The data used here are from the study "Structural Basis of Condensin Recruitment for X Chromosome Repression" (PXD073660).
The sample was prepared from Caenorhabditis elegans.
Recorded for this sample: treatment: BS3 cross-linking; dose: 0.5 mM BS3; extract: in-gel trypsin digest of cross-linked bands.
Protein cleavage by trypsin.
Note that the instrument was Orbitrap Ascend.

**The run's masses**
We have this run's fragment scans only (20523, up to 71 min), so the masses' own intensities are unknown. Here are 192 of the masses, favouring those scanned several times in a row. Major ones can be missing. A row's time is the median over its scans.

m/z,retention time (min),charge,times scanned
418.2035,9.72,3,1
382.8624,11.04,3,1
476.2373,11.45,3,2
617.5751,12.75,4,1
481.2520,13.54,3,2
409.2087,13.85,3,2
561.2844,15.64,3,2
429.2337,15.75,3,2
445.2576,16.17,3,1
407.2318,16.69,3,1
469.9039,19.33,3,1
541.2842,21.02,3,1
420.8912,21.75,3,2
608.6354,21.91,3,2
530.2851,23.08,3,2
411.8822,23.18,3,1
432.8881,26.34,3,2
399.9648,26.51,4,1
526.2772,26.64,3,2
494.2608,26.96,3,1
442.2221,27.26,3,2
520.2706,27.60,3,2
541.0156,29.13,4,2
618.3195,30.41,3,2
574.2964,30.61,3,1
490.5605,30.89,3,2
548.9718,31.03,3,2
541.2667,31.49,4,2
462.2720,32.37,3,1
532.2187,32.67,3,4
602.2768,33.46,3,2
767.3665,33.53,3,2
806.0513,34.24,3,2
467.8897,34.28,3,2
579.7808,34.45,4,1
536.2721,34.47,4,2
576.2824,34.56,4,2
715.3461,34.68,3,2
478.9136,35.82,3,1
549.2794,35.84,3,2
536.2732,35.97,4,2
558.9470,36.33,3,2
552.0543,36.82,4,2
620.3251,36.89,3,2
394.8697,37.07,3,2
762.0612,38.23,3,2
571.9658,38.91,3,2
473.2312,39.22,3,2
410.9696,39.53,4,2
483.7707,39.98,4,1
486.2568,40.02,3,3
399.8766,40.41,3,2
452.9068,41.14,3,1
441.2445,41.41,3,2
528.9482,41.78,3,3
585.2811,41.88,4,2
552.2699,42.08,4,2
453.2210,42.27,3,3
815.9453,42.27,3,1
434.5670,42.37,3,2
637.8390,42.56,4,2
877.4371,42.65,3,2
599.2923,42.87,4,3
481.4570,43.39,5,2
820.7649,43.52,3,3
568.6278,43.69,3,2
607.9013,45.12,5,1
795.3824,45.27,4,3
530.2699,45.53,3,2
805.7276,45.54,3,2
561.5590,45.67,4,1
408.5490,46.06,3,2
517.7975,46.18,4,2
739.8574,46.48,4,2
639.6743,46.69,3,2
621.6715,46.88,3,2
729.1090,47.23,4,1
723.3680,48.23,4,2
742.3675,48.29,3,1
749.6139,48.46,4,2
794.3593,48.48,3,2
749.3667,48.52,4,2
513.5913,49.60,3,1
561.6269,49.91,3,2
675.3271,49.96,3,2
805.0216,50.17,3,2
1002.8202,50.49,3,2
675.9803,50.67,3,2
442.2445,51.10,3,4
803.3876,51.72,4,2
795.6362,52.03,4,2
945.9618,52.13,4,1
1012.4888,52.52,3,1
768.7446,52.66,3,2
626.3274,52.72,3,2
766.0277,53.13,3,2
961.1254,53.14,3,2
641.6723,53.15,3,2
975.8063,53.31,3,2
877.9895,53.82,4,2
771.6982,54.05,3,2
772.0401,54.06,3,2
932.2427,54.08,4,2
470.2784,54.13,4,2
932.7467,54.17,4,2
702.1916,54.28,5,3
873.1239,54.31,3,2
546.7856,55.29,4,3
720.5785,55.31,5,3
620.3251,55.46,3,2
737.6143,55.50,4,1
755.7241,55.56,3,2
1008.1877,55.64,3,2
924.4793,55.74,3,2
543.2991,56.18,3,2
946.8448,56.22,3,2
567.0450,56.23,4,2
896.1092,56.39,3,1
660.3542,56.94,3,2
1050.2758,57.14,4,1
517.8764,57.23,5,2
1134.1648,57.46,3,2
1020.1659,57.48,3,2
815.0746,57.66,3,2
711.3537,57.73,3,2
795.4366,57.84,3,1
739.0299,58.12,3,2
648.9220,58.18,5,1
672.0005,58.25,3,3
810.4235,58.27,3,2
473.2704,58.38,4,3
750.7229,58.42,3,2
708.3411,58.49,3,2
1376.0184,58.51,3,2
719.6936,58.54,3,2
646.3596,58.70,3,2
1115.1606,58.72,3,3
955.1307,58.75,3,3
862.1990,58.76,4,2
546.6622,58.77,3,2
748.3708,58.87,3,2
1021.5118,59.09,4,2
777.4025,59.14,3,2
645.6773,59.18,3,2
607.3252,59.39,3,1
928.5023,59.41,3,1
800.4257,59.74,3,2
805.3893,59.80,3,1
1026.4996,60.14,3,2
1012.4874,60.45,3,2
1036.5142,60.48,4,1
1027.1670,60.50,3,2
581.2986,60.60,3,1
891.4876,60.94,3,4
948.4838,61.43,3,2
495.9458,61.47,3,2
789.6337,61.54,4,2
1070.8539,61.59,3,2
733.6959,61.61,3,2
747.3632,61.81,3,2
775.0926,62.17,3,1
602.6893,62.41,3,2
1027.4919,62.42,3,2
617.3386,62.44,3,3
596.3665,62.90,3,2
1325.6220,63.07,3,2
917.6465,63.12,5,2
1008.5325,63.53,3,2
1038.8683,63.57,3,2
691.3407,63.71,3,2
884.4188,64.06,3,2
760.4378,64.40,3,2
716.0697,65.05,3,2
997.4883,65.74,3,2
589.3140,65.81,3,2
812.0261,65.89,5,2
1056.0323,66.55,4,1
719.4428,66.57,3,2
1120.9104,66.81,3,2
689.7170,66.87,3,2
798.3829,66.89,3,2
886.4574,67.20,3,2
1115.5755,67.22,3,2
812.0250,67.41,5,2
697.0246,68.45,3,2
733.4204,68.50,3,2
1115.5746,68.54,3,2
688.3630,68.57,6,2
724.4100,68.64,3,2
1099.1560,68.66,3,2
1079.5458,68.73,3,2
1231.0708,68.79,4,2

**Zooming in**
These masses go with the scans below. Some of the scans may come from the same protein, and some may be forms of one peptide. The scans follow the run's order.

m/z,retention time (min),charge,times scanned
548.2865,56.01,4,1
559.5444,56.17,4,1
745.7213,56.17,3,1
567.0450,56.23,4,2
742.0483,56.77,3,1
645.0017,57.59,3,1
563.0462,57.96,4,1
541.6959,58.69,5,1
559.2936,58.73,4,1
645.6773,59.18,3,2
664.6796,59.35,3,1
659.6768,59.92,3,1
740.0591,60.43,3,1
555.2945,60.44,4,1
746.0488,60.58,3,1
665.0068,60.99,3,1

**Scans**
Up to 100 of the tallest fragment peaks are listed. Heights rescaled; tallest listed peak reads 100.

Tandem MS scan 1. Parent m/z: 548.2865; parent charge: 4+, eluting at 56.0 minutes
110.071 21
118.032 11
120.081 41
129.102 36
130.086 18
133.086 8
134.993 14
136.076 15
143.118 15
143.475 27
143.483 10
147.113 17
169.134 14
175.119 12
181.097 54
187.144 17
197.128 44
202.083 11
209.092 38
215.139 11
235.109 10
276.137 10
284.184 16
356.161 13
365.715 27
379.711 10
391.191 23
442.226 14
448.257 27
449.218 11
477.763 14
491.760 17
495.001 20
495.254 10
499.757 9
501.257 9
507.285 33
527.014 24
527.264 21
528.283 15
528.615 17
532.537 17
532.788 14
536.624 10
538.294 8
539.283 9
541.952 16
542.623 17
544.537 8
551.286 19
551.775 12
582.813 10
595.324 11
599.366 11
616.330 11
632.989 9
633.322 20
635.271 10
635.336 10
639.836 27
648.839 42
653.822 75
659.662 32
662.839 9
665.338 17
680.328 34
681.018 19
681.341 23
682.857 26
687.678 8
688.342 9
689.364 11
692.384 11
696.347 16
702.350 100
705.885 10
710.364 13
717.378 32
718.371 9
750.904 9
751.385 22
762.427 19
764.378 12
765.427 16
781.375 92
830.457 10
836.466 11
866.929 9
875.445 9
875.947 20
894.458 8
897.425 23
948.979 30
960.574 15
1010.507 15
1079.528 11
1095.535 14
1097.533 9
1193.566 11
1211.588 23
Call: IT[Dehydrated]PFTFHGVISNITEM[Oxidation]KEK
Match confidence: 70%
Other contenders: ITPFT[Dehydrated]FHGVISNITEM[Oxidation]KEK (10%); none of these (20%)
Too few site-determining ions to place the modification firmly.
From: Zinc finger protein sdc-3 (sdc-3, P34706), if the peptide is right
Peak identities for the first candidate: y6 at 781.375 | b2 at 197.128 | b12 2+ at 648.839 | Imm-F at 120.081 | y1-H2O at 129.102 | y5 at 680.328 | y6-CH4SO at 717.378 | y16 2+ at 948.979 | b12-H2O 2+ at 639.836 | y12 2+ at 682.857 | y6 2+ at 391.191 | y13 2+ at 751.385 | Imm-H at 110.071 | y16 3+ M+1 at 633.322 | y4 at 551.286 | y1-NH3 at 130.086 | y17 3+ at 665.338 | y1 at 147.113 | b9 2+ at 491.760 | y9 at 1095.535 | a2 at 169.134 | b8 2+ at 442.226 | y5-CH4SO at 616.330 | b6 at 689.364 | y7-CH4SO at 830.457 | b11-H2O 2+ at 582.813 | y15 2+ at 875.445 | y13 3+ at 501.257 | y15-NH3 2+ at 866.929 | y16 3+ at 632.989 | y7 at 894.458

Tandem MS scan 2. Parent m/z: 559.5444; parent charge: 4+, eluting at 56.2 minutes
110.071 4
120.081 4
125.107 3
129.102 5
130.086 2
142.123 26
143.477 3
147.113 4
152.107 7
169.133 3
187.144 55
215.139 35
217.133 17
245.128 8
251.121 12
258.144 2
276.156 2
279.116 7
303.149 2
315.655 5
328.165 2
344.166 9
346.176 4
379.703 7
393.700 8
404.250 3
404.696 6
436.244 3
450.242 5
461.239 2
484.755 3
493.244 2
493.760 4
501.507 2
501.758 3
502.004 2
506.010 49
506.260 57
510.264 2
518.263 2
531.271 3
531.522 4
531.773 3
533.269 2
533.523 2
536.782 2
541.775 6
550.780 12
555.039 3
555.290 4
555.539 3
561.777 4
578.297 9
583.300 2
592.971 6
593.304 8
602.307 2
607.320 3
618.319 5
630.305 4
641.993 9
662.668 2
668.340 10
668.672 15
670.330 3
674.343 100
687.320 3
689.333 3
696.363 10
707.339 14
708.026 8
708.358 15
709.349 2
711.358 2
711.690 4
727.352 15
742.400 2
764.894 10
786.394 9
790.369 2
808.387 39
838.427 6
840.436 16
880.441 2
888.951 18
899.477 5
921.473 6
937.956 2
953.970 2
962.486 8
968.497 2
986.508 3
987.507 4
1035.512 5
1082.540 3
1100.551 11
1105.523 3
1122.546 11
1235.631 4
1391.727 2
Call: not identified

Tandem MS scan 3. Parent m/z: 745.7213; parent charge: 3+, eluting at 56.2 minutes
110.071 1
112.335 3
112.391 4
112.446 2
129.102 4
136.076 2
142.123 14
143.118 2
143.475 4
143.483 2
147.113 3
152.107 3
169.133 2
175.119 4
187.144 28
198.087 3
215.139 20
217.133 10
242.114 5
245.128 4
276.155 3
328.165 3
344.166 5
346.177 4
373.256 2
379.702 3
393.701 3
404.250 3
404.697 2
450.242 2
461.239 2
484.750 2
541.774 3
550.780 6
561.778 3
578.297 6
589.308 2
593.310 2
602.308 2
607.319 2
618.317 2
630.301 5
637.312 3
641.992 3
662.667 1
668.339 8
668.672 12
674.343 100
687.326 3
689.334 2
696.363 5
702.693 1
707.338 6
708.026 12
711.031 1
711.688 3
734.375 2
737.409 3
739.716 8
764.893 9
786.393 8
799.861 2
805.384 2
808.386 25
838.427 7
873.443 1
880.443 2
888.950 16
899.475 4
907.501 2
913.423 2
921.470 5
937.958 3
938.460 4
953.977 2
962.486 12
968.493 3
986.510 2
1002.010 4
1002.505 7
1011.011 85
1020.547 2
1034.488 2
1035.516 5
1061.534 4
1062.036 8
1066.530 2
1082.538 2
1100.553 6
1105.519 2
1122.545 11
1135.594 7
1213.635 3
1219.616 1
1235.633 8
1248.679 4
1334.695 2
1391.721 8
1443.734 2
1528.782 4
Call: no confident match

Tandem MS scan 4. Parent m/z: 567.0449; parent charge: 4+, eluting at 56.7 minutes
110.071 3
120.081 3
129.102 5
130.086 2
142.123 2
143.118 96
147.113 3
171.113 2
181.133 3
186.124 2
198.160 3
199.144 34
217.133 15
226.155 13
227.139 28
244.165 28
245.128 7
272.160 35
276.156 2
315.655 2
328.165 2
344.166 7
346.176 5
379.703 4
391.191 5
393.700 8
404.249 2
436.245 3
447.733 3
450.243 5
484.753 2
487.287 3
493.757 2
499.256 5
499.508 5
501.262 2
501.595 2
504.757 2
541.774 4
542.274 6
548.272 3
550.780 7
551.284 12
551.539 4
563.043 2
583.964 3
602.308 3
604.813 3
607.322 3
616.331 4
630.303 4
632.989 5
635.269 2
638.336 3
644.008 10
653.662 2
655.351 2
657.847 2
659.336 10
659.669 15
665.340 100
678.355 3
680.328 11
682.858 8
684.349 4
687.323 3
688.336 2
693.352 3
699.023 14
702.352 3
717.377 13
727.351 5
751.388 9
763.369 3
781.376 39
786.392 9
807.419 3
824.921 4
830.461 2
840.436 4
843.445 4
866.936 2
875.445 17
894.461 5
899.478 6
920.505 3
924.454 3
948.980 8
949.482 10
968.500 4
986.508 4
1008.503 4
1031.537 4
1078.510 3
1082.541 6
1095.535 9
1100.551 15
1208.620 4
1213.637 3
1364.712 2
Call: [Carbamidomethyl]-ITPFTFHGVISNITEM[Oxidation]KEK
Match confidence: 80%
Other contenders: none of these (20%)
From: Zinc finger protein sdc-3 (sdc-3, P34706), if the peptide is right
Peak identities: y17 3+ at 665.340 | a1 at 143.118 | y6 at 781.376 | b2 at 272.160 | a2 at 244.165 | y15 2+ at 875.445 | int. PF-CO at 217.133 | y18 3+ at 699.023 | y6-CH4SO at 717.377 | y4 at 551.284 | y5 at 680.328 | y16 2+ M+1 at 949.482 | y9 at 1095.535 | y13 2+ at 751.388 | y12 2+ at 682.858 | y16 2+ at 948.980 | int. PF at 245.128 | y17 4+ at 499.256 | y7 at 894.461 | y17 4+ M+1 at 499.508 | y16 3+ at 632.989 | y6 2+ at 391.191 | y1-H2O at 129.102 | int. TPF at 346.176 | y14 2+ at 824.921 | y10 at 1208.620 | int. PFTFH at 630.303 | y15-CH4SO 2+ at 843.445 | y8 at 1008.503 | b17-H2O 2+ at 986.508 | y9-CH4SO at 1031.537 | y5-CH4SO at 616.331 | Imm-H at 110.071 | int. PFTFHG at 687.323 | y10 2+ at 604.813 | y1 at 147.113 | y7 2+ at 447.733 | y9 2+ at 548.272 | Imm-F at 120.081 | y15 3+ at 583.964 | y9-NH3 at 1078.510 | y4-CH4SO at 487.287 | y6-H2O at 763.369 | y1-NH3 at 130.086 | int. TPF-H2O at 328.165 | y2 at 276.156 | y12 at 1364.712 | y8 2+ at 504.757 | b1 at 171.113 | y15-NH3 2+ at 866.936 | y3 at 404.249 | y7-CH4SO at 830.461 | y13 3+ M+1 at 501.595 | y13 3+ at 501.262

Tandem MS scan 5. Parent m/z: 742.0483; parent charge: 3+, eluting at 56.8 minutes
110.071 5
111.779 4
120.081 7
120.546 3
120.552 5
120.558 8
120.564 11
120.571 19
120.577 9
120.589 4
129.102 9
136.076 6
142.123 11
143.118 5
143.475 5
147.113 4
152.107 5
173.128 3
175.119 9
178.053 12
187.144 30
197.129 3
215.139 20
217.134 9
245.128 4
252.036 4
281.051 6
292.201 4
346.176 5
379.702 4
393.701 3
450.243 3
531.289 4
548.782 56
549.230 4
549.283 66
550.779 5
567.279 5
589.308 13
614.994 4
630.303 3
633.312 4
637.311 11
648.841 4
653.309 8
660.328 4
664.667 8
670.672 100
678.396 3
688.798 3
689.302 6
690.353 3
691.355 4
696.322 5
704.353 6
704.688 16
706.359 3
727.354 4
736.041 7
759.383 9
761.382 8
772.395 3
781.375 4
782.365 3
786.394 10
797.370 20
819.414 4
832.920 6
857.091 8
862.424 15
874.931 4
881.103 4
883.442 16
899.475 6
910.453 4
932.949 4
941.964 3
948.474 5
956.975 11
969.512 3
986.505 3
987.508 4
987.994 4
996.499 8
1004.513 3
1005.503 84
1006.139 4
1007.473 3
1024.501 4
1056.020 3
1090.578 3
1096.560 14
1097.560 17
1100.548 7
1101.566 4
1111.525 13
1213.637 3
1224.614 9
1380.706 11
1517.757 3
Call: ITPFTFHGVISNITEM[Dioxidation]KEK
Match confidence: 90%
From: Zinc finger protein sdc-3 (sdc-3, P34706)
Peak identities: y17 3+ at 670.672 | y17 2+ at 1005.503 | a2 at 187.144 | y6 at 797.370 | b2 at 215.139 | y15 2+ at 883.442 | y9 at 1111.525 | y16 2+ at 956.975 | y12 at 1380.706 | y13 2+ at 759.383 | y1-H2O at 129.102 | y10 at 1224.614 | y17-H2O 2+ at 996.499 | prec-H2O 3+ at 736.041 | Imm-F at 120.081 | y14 2+ at 832.920 | y18 3+ at 704.353 | int. TPF at 346.176 | y4 at 567.279 | y5 at 696.322 | Imm-H at 110.071 | y7 at 910.453 | y8 at 1024.501 | b12-H2O 2+ at 648.841 | y15-NH3 2+ at 874.931 | y1 at 147.113 | b2-H2O at 197.129 | y8-NH3 at 1007.473 | y13 at 1517.757 | y18 2+ at 1056.020 | int. PFTFH at 630.303

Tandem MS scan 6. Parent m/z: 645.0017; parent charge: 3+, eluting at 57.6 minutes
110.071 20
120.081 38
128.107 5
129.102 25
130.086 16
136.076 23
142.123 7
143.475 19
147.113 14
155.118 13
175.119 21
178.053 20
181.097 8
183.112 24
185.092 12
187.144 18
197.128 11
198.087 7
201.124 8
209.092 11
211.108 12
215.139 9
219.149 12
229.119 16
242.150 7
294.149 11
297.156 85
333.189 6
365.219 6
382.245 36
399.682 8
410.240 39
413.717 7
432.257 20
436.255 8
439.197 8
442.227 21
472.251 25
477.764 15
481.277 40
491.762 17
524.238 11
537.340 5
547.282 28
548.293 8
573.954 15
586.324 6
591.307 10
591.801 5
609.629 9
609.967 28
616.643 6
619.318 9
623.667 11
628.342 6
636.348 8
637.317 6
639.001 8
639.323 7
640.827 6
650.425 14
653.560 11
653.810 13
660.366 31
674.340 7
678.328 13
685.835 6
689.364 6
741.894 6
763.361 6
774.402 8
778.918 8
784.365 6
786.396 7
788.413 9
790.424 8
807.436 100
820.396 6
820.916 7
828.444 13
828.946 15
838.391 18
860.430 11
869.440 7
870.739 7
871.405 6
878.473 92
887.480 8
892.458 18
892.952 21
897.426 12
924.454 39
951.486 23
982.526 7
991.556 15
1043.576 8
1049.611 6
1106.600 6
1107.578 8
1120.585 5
Call: ITPFT[Dehydrated]FHGVISNITEM[Oxidation]K
Match confidence: 75%
Other contenders: IT[Dehydrated]PFTFHGVISNITEM[Oxidation]K (10%); none of these (15%)
Too few site-determining ions to place the modification firmly.
From: Zinc finger protein sdc-3 (sdc-3, P34706)
Peak identities for the first candidate: Imm-F at 120.081 | y1-H2O at 129.102 | y8 at 951.486 | b8 2+ at 442.227 | Imm-H at 110.071 | y7 at 838.391 | a2 at 187.144 | b9 2+ at 491.762 | y1-NH3 at 130.086 | y1 at 147.113 | y4 at 524.238 | prec-CH4SO 3+ at 623.667 | b2-H2O at 197.128 | y2 at 294.149 | b2 at 215.139 | y5-H2O at 619.318 | y10 at 1107.578 | b10 2+ at 548.293 | y7-CH4SO at 774.402 | y10-CH4SO at 1043.576 | prec-H2O 3+ at 639.001 | y8-CH4SO at 887.480 | b7 2+ at 413.717 | prec-NH3 3+ at 639.323 | b9 at 982.526 | b6 at 689.364 | y7-H2O at 820.396 | y5 at 637.317

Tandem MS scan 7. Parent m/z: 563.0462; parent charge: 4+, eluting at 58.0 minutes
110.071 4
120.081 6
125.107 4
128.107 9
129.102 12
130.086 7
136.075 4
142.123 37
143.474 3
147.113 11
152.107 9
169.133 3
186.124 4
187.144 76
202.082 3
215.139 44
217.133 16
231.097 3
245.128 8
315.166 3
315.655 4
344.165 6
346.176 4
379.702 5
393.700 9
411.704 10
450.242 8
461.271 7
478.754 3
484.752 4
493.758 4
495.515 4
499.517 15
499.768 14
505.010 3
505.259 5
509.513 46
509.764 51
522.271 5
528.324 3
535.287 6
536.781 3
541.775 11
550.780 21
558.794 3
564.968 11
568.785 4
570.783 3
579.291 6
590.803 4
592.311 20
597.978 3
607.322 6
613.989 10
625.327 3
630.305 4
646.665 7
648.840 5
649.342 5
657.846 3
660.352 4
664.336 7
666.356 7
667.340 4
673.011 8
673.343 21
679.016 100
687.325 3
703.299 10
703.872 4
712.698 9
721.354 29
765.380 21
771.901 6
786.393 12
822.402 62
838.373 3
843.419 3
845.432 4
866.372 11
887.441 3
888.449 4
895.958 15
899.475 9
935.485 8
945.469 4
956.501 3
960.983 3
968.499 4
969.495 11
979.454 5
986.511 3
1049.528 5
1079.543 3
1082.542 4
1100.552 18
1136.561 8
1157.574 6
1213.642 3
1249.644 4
Relative to scan 5, this peptide measures about 25.03 Da heavier. Shared peaks include scan 5's b2 and y1. Moved by the same mass: that scan's y4 to 592.311, y5 to 721.354, y6 to 822.402, y7 to 935.485, y8 to 1049.528.
Call: ITPFTFHGVISNITEMKE[Carbamidomethyl]K
Match confidence: 65%
Other contenders: ITPFTFHGVISNITEMK[Carbamidomethyl]EK (10%); none of these (25%)
Too few site-determining ions to place the modification firmly.
From: Zinc finger protein sdc-3 (sdc-3, P34706), if the peptide is right
Peak identities for the first candidate: y17 3+ at 679.016 | a2 at 187.144 | y6 at 822.402 | y17 4+ M+1 at 509.764 | y17 4+ at 509.513 | b2 at 215.139 | y5 at 721.354 | y4 at 592.311 | int. PF-CO at 217.133 | y15 2+ at 895.958 | y1-H2O at 129.102 | y16 2+ at 969.495 | y1 at 147.113 | y6 2+ at 411.704 | y18 3+ at 712.698 | y9 at 1136.561 | y11 3+ at 450.242 | int. PF at 245.128 | y7 at 935.485 | y3 at 461.271 | y16 3+ at 646.665 | y1-NH3 at 130.086 | y13 2+ at 771.901 | Imm-F at 120.081 | y8 at 1049.528 | b12-H2O 2+ M+1 at 649.342 | b12-H2O 2+ at 648.840 | int. PFTFH at 630.305 | Imm-H at 110.071 | y9 2+ at 568.785 | int. TPF at 346.176 | y14 2+ at 845.432 | y10 at 1249.644 | y15-NH3 2+ at 887.441 | prec-NH3 4+ at 558.794 | y10 2+ at 625.327 | int. SN at 202.082 | y2-H2O at 315.166 | int. PFTFHG at 687.325 | b12 2+ at 657.846 | y16-NH3 2+ at 960.983 | int. TE at 231.097

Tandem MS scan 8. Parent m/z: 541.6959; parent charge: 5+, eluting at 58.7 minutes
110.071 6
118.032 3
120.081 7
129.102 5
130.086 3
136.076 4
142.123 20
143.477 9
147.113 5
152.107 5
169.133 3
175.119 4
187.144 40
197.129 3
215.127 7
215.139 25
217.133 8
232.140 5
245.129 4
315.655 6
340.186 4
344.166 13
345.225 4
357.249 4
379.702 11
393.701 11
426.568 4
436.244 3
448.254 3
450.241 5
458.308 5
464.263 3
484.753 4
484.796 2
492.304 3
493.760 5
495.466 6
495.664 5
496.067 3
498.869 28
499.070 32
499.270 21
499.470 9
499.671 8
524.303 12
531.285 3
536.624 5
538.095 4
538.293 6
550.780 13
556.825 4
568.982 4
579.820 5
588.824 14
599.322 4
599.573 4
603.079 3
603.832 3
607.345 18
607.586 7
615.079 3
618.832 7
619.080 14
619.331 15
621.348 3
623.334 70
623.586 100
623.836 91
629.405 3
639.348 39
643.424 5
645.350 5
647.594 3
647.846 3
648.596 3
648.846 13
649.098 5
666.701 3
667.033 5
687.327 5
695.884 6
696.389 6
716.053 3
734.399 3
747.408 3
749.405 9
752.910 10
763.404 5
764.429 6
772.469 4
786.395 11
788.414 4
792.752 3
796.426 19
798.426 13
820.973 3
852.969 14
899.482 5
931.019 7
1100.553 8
Call: ITPFTFHGVISNITEM[Oxidation]KEK[Carbamidomethyl]IIGR
Match confidence: 85%
Other contenders: none of these (15%)
From: Zinc finger protein sdc-3 (sdc-3, P34706)
Peak identities: a2 at 187.144 | y10 2+ at 639.348 | y21 5+ M+1 at 499.070 | y21 5+ at 498.869 | b2 at 215.139 | y21 5+ M+2 at 499.270 | y13 2+ at 796.426 | y10-CH4SO 2+ at 607.345 | y9 2+ at 588.824 | y14 2+ at 852.969 | y20 3+ at 798.426 | b12-H2O 2+ at 648.846 | y8 2+ at 524.303 | y12 2+ at 752.910 | y21 5+ M+3 at 499.470 | y19 3+ at 749.405 | y16 2+ at 931.019 | Imm-F at 120.081 | y13-CH4SO 2+ at 764.429 | y11 2+ M+1 at 696.389 | y11 2+ at 695.884 | prec-NH3 5+ at 538.293 | Imm-H at 110.071 | y4 at 458.308 | y5 at 643.424 | y17 3+ M+1 at 667.033 | int. PFTFHG at 687.327 | y9-H2O 2+ at 579.820 | y2 at 232.140 | y10 3+ at 426.568 | y1 at 175.119 | y6 at 772.469 | y14 3+ at 568.982 | prec-H2O 5+ at 538.095 | y9-CH4SO 2+ at 556.825 | y3 at 345.225 | y13 3+ at 531.285 | y8-CH4SO 2+ at 492.304 | y11 3+ at 464.263 | y17 3+ at 666.701 | b2-H2O at 197.129 | y14-CH4SO 2+ at 820.973

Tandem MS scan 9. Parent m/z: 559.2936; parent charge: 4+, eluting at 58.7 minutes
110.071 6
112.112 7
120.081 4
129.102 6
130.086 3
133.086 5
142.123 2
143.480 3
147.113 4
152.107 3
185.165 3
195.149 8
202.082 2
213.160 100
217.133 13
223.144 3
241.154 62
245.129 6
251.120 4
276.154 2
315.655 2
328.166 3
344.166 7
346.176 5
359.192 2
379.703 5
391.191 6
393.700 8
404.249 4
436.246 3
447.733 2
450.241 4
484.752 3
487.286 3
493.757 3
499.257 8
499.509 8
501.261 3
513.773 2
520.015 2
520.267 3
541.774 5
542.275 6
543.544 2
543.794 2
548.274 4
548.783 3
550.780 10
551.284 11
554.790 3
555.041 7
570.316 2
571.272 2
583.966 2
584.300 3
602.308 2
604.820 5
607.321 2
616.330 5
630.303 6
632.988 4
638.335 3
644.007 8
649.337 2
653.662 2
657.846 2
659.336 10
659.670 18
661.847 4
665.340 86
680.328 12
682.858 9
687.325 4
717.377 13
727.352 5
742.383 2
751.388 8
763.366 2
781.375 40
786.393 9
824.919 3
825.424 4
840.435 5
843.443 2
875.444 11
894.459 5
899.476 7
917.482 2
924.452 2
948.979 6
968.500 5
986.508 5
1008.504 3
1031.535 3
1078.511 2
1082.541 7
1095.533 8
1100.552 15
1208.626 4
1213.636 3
Call: [Delta:H(2)C(2)]-ITPFTFHGVISNITEM[Oxidation]KEK
Match confidence: 70%
Other contenders: none of these (30%)
From: Zinc finger protein sdc-3 (sdc-3, P34706), if the peptide is right
Peak identities: a2 at 213.160 | y17 3+ at 665.340 | b2 at 241.154 | y6 at 781.375 | y6-CH4SO at 717.377 | int. PF-CO at 217.133 | y5 at 680.328 | y4 at 551.284 | y15 2+ at 875.444 | y12 2+ at 682.858 | y13 2+ at 751.388 | y9 at 1095.533 | y17 4+ at 499.257 | y17 4+ M+1 at 499.509 | a1 at 112.112 | prec-NH3 4+ at 555.041 | y16 2+ at 948.979 | int. PF at 245.129 | int. PFTFH at 630.303 | y6 2+ at 391.191 | y1-H2O at 129.102 | Imm-H at 110.071 | y7 at 894.459 | y5-CH4SO at 616.330 | int. TPF at 346.176 | y10 at 1208.626 | Imm-F at 120.081 | y14 2+ M+1 at 825.424 | int. PFTFHG at 687.325 | y3 at 404.249 | y1 at 147.113 | y9 2+ at 548.274 | y16 3+ at 632.988 | b12-H2O 2+ at 661.847 | y8 at 1008.504 | y13 3+ at 501.261 | y14 2+ at 824.919 | y9-CH4SO at 1031.535 | int. TPF-H2O at 328.166 | prec-H2O 4+ at 554.790 | y4-CH4SO at 487.286 | b2-H2O at 223.144 | y15 3+ M+1 at 584.300 | y1-NH3 at 130.086 | y6-H2O at 763.366 | b9 2+ at 513.773 | y9-NH3 at 1078.511 | b10 2+ at 570.316 | y6-CH4SO 2+ at 359.192 | y15-CH4SO 2+ at 843.443 | int. SN at 202.082 | y7 2+ at 447.733 | y2 at 276.154 | y13-H2O 2+ at 742.383 | y15 3+ at 583.966

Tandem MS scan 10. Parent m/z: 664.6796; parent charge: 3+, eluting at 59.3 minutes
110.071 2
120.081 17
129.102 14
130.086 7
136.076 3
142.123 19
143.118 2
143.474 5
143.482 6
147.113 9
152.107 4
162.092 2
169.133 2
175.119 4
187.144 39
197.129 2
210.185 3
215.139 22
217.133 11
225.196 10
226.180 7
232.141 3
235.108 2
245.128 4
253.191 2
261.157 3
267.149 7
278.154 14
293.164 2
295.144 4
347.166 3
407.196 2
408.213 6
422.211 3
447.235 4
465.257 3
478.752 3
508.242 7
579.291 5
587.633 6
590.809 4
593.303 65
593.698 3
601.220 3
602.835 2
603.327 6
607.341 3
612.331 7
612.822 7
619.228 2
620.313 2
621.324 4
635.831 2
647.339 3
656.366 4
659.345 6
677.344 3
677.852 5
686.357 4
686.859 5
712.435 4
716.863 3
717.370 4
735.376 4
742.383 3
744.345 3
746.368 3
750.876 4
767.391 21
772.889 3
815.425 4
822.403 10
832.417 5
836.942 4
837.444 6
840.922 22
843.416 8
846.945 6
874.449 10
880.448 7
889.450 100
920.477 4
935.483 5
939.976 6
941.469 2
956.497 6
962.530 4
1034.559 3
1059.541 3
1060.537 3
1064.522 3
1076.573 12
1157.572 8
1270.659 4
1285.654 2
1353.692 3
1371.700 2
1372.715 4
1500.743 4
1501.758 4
Relative to scan 5, this peptide measures about 232.11 Da lighter. Recurring here: that scan's b2 and y1. Shifted by that mass, divided by the ion's charge: scan 5's y13 to 1285.654 (y11 here), y14 2+ to 716.863 (y12 2+ here), y15 2+ to 767.391 (y13 2+ here), y16 2+ to 840.922 (y14 2+ here), y17 2+ to 889.450 (y15 2+ here).
Call: ITPFTFH[Carbamidomethyl]GVISNITEMK
Match confidence: 70%
Other contenders: none of these (30%)
From: Zinc finger protein sdc-3 (sdc-3, P34706), if the peptide is right
Peak identities: y15 2+ at 889.450 | y15 3+ at 593.303 | a2 at 187.144 | y14 2+ at 840.922 | b2 at 215.139 | y13 2+ at 767.391 | Imm-F at 120.081 | y2 at 278.154 | y1-H2O at 129.102 | int. PF-CO at 217.133 | y7 at 822.403 | y1 at 147.113 | y4 at 508.242 | y15-H2O 2+ at 880.448 | y1-NH3 at 130.086 | y16 2+ at 939.976 | b12 2+ M+1 at 686.859 | b12-NH3 2+ at 677.852 | y8 at 935.483 | y14-NH3 2+ at 832.417 | int. PF at 245.128 | y5 at 621.324 | y6 at 735.376 | b12 2+ at 686.357 | y12 2+ M+1 at 717.370 | b12-H2O at 1353.692 | y9 at 1034.559 | b12-H2O 2+ at 677.344 | int. PFTFH[Carbamidomethyl]G at 744.345 | y12 2+ at 716.863 | b2-H2O at 197.129 | y3 at 407.196 | Imm-H at 110.071 | y11 at 1285.654 | b12 at 1371.700

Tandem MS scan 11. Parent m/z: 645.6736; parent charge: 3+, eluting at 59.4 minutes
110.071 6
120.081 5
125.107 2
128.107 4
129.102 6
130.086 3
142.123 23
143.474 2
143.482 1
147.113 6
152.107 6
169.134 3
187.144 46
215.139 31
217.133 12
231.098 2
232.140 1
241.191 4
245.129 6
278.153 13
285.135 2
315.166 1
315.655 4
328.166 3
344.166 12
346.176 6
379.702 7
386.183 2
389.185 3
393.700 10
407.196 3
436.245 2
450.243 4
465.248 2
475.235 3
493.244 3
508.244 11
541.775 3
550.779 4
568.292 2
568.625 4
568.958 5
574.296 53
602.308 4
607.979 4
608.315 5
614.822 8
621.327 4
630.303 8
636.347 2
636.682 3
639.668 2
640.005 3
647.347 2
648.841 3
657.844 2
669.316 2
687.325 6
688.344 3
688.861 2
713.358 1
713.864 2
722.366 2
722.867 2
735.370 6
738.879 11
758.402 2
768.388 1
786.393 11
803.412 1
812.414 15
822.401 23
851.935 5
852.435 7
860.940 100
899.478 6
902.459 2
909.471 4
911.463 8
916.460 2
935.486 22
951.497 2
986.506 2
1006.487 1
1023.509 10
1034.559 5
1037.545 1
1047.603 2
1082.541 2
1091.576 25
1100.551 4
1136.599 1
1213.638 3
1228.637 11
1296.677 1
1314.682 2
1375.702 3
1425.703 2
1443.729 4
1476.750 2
Against scan 5, this peptide measures about 289.12 Da lighter. The peaks in common include scan 5's b2 and y1. Moved by the same mass: scan 5's y4 to 278.153 (y2 here), y5 to 407.196 (y3 here), y6 to 508.244 (y4 here), y7 to 621.327 (y5 here), y8 to 735.370 (y6 here).
Call: ITPFTFHGVISNITEMK
Match confidence: 99%
From: Zinc finger protein sdc-3 (sdc-3, P34706)
Peak identities: y15 2+ at 860.940 | y15 3+ at 574.296 | a2 at 187.144 | b2 at 215.139 | y10 at 1091.576 | y7 at 822.401 | y8 at 935.486 | y14 2+ at 812.414 | y2 at 278.153 | int. PF-CO at 217.133 | y13 2+ at 738.879 | y4 at 508.244 | y11 at 1228.637 | int. PFTFH at 630.303 | y16 2+ at 911.463 | y11 2+ at 614.822 | y15-H2O 2+ M+1 at 852.435 | y1 at 147.113 | Imm-H at 110.071 | y6 at 735.370 | int. PFTFHG at 687.325 | int. PF at 245.129 | int. TPF at 346.176 | y1-H2O at 129.102 | y9 at 1034.559 | y15-H2O 2+ at 851.935 | Imm-F at 120.081 | y16 3+ M+1 at 608.315 | y5 at 621.327 | y16 3+ at 607.979 | prec-H2O 3+ M+1 at 640.005 | y3-H2O at 389.185 | int. PFTF at 493.244 | b12-H2O 2+ at 648.841 | int. TPF-H2O at 328.166 | y1-NH3 at 130.086 | y12 at 1375.702 | y3 at 407.196 | prec-H2O 3+ at 639.668 | int. TE at 231.098 | int. FH at 285.135 | y16-H2O 2+ at 902.459 | b12 at 1314.682 | b12 2+ at 657.844 | y13 at 1476.750 | int. TFH at 386.183 | int. ISN at 315.166 | b12-H2O at 1296.677 | y14-H2O 2+ at 803.412

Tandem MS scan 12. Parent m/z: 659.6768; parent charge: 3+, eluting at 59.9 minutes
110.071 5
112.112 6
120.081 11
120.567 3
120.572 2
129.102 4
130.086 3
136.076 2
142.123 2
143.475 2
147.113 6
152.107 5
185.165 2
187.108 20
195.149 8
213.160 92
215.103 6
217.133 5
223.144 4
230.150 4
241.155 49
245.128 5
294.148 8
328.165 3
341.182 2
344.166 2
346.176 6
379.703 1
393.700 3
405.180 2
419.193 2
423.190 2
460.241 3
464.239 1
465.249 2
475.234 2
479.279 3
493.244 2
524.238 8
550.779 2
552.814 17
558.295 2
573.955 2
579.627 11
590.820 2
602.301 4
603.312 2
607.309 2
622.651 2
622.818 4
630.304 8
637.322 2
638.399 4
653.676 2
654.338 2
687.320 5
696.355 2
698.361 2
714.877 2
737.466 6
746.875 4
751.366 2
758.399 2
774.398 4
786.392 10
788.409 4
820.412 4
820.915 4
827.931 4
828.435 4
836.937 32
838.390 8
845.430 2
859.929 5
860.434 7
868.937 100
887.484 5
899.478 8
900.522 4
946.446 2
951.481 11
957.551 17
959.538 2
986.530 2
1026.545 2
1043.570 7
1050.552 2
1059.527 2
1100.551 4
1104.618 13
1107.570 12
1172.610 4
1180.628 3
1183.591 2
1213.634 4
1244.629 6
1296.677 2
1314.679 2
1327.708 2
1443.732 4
Call: [Delta:H(2)C(2)]-ITPFTFHGVISNITEM[Oxidation]K
Match confidence: 85%
Other contenders: none of these (15%)
From: Zinc finger protein sdc-3 (sdc-3, P34706)
Peak identities: y15 2+ at 868.937 | a2 at 213.160 | b2 at 241.155 | y15-CH4SO 2+ at 836.937 | y10 at 1107.570 | y15 3+ at 579.627 | Imm-F at 120.081 | y8 at 951.481 | y7 at 838.390 | y4 at 524.238 | y2 at 294.148 | int. PFTFH at 630.304 | y10-CH4SO at 1043.570 | y15-H2O 2+ M+1 at 860.434 | a1 at 112.112 | y1 at 147.113 | y11 at 1244.629 | int. TPF at 346.176 | Imm-H at 110.071 | y15-H2O 2+ at 859.929 | int. PF at 245.128 | int. PFTFHG at 687.320 | y8-CH4SO at 887.484 | int. PF-CO at 217.133 | y1-H2O at 129.102 | y14 2+ M+1 at 820.915 | y11 2+ at 622.818 | y7-CH4SO at 774.398 | y14-CH4SO 2+ at 788.409 | y13 2+ at 746.875 | b2-H2O at 223.144 | y14 2+ at 820.412 | y2-CH4SO at 230.150 | y11-CH4SO at 1180.628 | y1-NH3 at 130.086 | int. TPF-H2O at 328.165 | y4-CH4SO at 460.241 | prec-H2O 3+ at 653.676 | y6 at 751.366 | y11-CH4SO 2+ at 590.820 | y9 at 1050.552 | y13-CH4SO 2+ at 714.877 | int. PFTF at 493.244 | y3 at 423.190 | y5 at 637.322 | b9 at 1026.545 | y12 2+ at 696.355 | y3-H2O at 405.180 | y12-CH4SO at 1327.708 | b8 2+ at 464.239

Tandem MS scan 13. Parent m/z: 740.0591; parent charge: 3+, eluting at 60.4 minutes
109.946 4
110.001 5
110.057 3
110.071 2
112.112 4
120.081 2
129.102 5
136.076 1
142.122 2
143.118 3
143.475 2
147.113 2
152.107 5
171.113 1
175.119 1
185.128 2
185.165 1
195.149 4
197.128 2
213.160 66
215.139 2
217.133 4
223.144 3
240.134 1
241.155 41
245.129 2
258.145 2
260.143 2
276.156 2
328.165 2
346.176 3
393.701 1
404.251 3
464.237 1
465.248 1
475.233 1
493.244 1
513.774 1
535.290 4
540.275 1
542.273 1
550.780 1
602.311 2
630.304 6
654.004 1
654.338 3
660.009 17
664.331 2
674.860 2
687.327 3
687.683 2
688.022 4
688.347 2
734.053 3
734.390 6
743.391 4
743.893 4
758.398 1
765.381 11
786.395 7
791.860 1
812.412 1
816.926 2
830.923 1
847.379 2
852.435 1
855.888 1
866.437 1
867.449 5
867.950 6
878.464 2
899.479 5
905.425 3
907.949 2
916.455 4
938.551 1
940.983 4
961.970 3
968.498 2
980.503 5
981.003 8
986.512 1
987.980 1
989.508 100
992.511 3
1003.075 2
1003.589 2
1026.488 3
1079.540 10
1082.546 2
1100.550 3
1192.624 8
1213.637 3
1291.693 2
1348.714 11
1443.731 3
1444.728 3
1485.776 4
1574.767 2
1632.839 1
Compared with scan 12, this peptide measures about 241.15 Da heavier. Shared peaks include scan 12's b2, b8 2+ and y1. Moved by the same mass: that scan's y2 to 535.290 (y4 here), y3 to 664.331 (y5 here), y4 to 765.381 (y6 here), y5 to 878.464 (y7 here), y6 to 992.511 (y8 here).
Call: [Delta:H(2)C(2)]-ITPFTFHGVISNITEMKEK
Match confidence: 85%
Other contenders: none of these (15%)
From: Zinc finger protein sdc-3 (sdc-3, P34706)
Peak identities: y17 2+ at 989.508 | a2 at 213.160 | b2 at 241.155 | y17 3+ at 660.009 | y12 at 1348.714 | y6 at 765.381 | y9 at 1079.540 | y10 at 1192.624 | y17-NH3 2+ at 981.003 | int. PFTFH at 630.304 | y15 2+ M+1 at 867.950 | prec-H2O 3+ M+1 at 734.390 | y17-H2O 2+ at 980.503 | y15 2+ at 867.449 | y1-H2O at 129.102 | y13 2+ M+1 at 743.893 | int. PF-CO at 217.133 | y4 at 535.290 | a1 at 112.112 | y13 2+ at 743.391 | y16 2+ at 940.983 | y13 at 1485.776 | prec-H2O 3+ at 734.053 | y3 at 404.251 | y8 at 992.511 | int. PFTFHG at 687.327 | int. TPF at 346.176 | b2-H2O at 223.144 | int. PF at 245.129 | y2 at 276.156 | y7 at 878.464 | Imm-H at 110.071 | y5 at 664.331 | y14 2+ at 816.926 | int. TPF-H2O at 328.165 | y2-H2O at 258.145 | y11 at 1291.693 | int. IT at 215.139 | int. MK at 260.143 | int. IT-H2O at 197.128 | y12 2+ at 674.860 | Imm-F at 120.081 | y1 at 147.113 | b7-H2O at 852.435 | y14 at 1632.839 | b8 2+ at 464.237 | b9 2+ at 513.774 | int. PFTF at 493.244 | y9 2+ at 540.275

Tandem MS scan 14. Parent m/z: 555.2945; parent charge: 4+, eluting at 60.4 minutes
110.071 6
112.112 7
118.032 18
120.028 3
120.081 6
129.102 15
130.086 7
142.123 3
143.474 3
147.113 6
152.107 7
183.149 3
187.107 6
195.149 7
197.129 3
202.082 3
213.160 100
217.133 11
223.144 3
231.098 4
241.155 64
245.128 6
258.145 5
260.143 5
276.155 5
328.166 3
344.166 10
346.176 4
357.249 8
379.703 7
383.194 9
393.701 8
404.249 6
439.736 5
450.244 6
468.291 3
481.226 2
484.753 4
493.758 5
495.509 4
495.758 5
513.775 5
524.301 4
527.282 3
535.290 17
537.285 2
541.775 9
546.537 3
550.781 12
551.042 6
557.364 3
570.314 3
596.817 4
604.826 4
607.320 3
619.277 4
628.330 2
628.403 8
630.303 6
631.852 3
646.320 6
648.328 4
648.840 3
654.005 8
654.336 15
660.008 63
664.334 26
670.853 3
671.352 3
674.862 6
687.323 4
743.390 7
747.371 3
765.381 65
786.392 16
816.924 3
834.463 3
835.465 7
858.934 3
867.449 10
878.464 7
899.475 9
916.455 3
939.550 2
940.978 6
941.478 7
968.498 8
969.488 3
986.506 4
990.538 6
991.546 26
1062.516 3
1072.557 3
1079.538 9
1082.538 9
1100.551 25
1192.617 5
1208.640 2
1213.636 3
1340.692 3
Same neutral mass as scan 13, at another charge and at about the same time. Shared peaks include that scan's y9, y10, y12 2+, y13 2+, y14 2+, y15 2+, y16 2+ and y17 3+.
Call: [Delta:H(2)C(2)]-ITPFTFHGVISNITEMKEK
Match confidence: 70%
Other contenders: none of these (30%)
From: Zinc finger protein sdc-3 (sdc-3, P34706), if the peptide is right
Peak identities: a2 at 213.160 | y6 at 765.381 | b2 at 241.155 | y17 3+ at 660.008 | y5 at 664.334 | y4 at 535.290 | y1-H2O at 129.102 | int. PF-CO at 217.133 | y15 2+ at 867.449 | y9 at 1079.538 | y6 2+ at 383.194 | y16 2+ M+1 at 941.478 | y7 at 878.464 | y13 2+ at 743.390 | y1-NH3 at 130.086 | a1 at 112.112 | int. PFTFH at 630.303 | y12 2+ at 674.862 | y3 at 404.249 | y1 at 147.113 | y5-H2O at 646.320 | int. PF at 245.128 | prec-NH3 4+ at 551.042 | Imm-F at 120.081 | y16 2+ at 940.978 | Imm-H at 110.071 | y12 3+ at 450.244 | y2 at 276.155 | y10 at 1192.617 | int. MK at 260.143 | b9 2+ at 513.775 | y7 2+ at 439.736 | y2-H2O at 258.145 | y10 2+ at 596.817 | b11-H2O 2+ at 604.826 | int. TPF at 346.176 | int. TE at 231.098 | int. PFTFHG at 687.323 | b10 2+ at 570.314 | b12 2+ M+1 at 671.352 | b2-H2O at 223.144 | int. SN at 202.082 | int. TPF-H2O at 328.166 | y6-H2O at 747.371 | y14 2+ at 816.924 | y9-NH3 at 1062.516 | b12 at 1340.692 | y15-NH3 2+ at 858.934 | b12 2+ at 670.853 | b11-H2O at 1208.640

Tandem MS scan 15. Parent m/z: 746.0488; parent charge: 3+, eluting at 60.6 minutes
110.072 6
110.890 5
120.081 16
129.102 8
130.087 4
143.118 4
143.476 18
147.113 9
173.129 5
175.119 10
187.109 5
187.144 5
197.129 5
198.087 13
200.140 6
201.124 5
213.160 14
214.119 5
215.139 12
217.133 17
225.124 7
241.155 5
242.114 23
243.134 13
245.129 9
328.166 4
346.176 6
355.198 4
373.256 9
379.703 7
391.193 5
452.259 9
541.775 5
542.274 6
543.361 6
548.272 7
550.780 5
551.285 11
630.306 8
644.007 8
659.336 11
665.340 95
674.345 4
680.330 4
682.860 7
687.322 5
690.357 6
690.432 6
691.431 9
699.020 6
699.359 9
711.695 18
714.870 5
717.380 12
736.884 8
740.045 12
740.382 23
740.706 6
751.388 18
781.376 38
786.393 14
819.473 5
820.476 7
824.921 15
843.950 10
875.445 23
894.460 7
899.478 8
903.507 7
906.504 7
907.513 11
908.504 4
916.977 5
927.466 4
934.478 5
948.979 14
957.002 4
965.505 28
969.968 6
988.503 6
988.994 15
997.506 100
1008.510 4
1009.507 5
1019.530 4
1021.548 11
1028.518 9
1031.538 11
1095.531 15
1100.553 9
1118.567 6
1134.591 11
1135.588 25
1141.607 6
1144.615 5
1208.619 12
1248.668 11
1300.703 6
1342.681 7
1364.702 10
Call: [Formyl]-ITPFTFHGVISNITEM[Oxidation]KEK
Match confidence: 45%
Other contenders: IT[Formyl]PFTFHGVISNITEM[Oxidation]KEK (40%); none of these (15%)
Too few site-determining ions to place the modification firmly.
From: Zinc finger protein sdc-3 (sdc-3, P34706)
Peak identities for the first candidate: y17 2+ at 997.506 | y17 3+ at 665.340 | y6 at 781.376 | y17-CH4SO 2+ at 965.505 | y15 2+ at 875.445 | prec-H2O 3+ M+1 at 740.382 | y13 2+ at 751.388 | Imm-F at 120.081 | y9 at 1095.531 | y14 2+ at 824.921 | y17-NH3 2+ at 988.994 | y16 2+ at 948.979 | b2 at 243.134 | a2 at 215.139 | prec-H2O 3+ at 740.045 | y6-CH4SO at 717.380 | y10 at 1208.619 | y9-CH4SO at 1031.538 | y4 at 551.285 | y12 at 1364.702 | y18 3+ M+1 at 699.359 | b9 at 1028.518 | y1 at 147.113 | int. PFTFH at 630.306 | y1-H2O at 129.102 | y12 2+ at 682.860 | y9 2+ at 548.272 | b12 at 1342.681 | b2-H2O at 225.124 | y7 at 894.460 | Imm-H at 110.072 | y12-CH4SO at 1300.703 | y17-H2O 2+ at 988.503 | y18 3+ at 699.020 | b10 at 1141.607 | prec 2+ at 1118.567 | int. TPF at 346.176 | y8 M+1 at 1009.507 | int. PFTFHG at 687.322 | y16-CH4SO 2+ at 916.977 | y6 2+ at 391.193 | y10-CH4SO at 1144.615 | int. TPF-H2O at 328.166 | y5 at 680.330 | y1-NH3 at 130.087 | y12-NH3 2+ at 674.345 | y8 at 1008.510

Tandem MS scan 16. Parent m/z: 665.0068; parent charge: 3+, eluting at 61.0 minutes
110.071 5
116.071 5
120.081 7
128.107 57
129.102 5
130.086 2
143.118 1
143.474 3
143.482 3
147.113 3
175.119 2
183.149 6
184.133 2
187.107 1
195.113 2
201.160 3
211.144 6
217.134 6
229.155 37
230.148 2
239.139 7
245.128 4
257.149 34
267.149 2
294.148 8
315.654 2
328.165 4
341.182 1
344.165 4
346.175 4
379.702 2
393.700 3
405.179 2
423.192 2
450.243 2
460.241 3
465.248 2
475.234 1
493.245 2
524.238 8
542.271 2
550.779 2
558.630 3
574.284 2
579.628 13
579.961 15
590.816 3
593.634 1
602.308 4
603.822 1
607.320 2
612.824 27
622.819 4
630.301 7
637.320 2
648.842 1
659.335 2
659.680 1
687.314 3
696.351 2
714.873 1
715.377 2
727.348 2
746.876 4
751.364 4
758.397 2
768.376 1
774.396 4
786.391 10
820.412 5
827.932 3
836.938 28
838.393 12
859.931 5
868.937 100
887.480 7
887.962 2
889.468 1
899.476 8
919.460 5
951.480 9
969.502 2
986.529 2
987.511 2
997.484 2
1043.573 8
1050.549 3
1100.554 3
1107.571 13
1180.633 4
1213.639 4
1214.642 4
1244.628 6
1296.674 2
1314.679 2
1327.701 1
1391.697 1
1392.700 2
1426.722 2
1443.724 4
Compared with scan 12, this peptide measures about 15.99 Da heavier. Shared peaks include scan 12's y10, y11, y11 2+, y12 2+, y13 2+, y14 2+, y15 2+ and y15 3+. Moved by the same mass: scan 12's b2 to 257.149.
Call: [Acetyl]-ITPFTFHGVISNITEM[Oxidation]K
Match confidence: 90%
From: Zinc finger protein sdc-3 (sdc-3, P34706)
Peak identities: y15 2+ at 868.937 | a1 at 128.107 | a2 at 229.155 | b2 at 257.149 | y15-CH4SO 2+ at 836.938 | b11-H2O 2+ at 612.824 | y15 3+ M+1 at 579.961 | y15 3+ at 579.628 | y10 at 1107.571 | y7 at 838.393 | y8 at 951.480 | y2 at 294.148 | y4 at 524.238 | y10-CH4SO at 1043.573 | b2-H2O at 239.139 | Imm-F at 120.081 | y8-CH4SO at 887.480 | int. PFTFH at 630.301 | int. PF-CO at 217.134 | y11 at 1244.628 | y16 2+ at 919.460 | y14 2+ at 820.412 | y15-H2O 2+ at 859.931 | y1-H2O at 129.102 | Imm-H at 110.071 | int. TPF at 346.175 | y7-CH4SO at 774.396 | y13 2+ at 746.876 | y6 at 751.364 | y11-CH4SO at 1180.633 | int. TPF-H2O at 328.165 | int. PF at 245.128 | y11 2+ at 622.819 | y1 at 147.113 | y4-CH4SO at 460.241 | y9 at 1050.549 | y11-CH4SO 2+ at 590.816 | y5 at 637.320 | y2-CH4SO at 230.148 | y12 2+ at 696.351 | prec-NH3 3+ at 659.335 | y3-H2O at 405.179 | int. PFTF at 493.245 | y1-NH3 at 130.086 | y13-CH4SO 2+ M+1 at 715.377 | y3 at 423.192 | y12 M+1 at 1392.700 | y13-CH4SO 2+ at 714.873 | y12-CH4SO at 1327.701 | y12 at 1391.697

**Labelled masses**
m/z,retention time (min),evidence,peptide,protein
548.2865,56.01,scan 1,IT[Dehydrated]PFTFHGVISNITEM[Oxidation]KEK (uncertain),"sdc-3, if the peptide is right"
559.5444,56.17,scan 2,unlabelled,-
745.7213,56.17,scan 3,unlabelled,-
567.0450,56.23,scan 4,[Carbamidomethyl]-ITPFTFHGVISNITEM[Oxidation]KEK (uncertain),"sdc-3, if the peptide is right"
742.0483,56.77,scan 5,ITPFTFHGVISNITEM[Dioxidation]KEK,sdc-3
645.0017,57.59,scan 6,ITPFT[Dehydrated]FHGVISNITEM[Oxidation]K (site uncertain),sdc-3
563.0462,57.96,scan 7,ITPFTFHGVISNITEMKE[Carbamidomethyl]K (uncertain),"sdc-3, if the peptide is right"
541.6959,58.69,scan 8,ITPFTFHGVISNITEM[Oxidation]KEK[Carbamidomethyl]IIGR,sdc-3
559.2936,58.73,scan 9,[Delta:H(2)C(2)]-ITPFTFHGVISNITEM[Oxidation]KEK (uncertain),"sdc-3, if the peptide is right"
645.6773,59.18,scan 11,ITPFTFHGVISNITEMK,sdc-3
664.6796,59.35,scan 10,ITPFTFH[Carbamidomethyl]GVISNITEMK (uncertain),"sdc-3, if the peptide is right"
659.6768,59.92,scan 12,[Delta:H(2)C(2)]-ITPFTFHGVISNITEM[Oxidation]K,sdc-3
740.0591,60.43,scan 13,[Delta:H(2)C(2)]-ITPFTFHGVISNITEMKEK,sdc-3
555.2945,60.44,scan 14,[Delta:H(2)C(2)]-ITPFTFHGVISNITEMKEK (uncertain),"sdc-3, if the peptide is right"
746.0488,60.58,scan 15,[Formyl]-ITPFTFHGVISNITEM[Oxidation]KEK (site uncertain),sdc-3
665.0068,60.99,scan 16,[Acetyl]-ITPFTFHGVISNITEM[Oxidation]K,sdc-3

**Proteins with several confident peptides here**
- Scans 5, 6, 8, 11, 12, 13, 15 and 16: 3 peptides of Zinc finger protein sdc-3 (sdc-3, P34706). These scans cover residues 1910-1932 of its 2150 residues. Scans 1, 4, 7, 9, 10 and 14 may belong here too.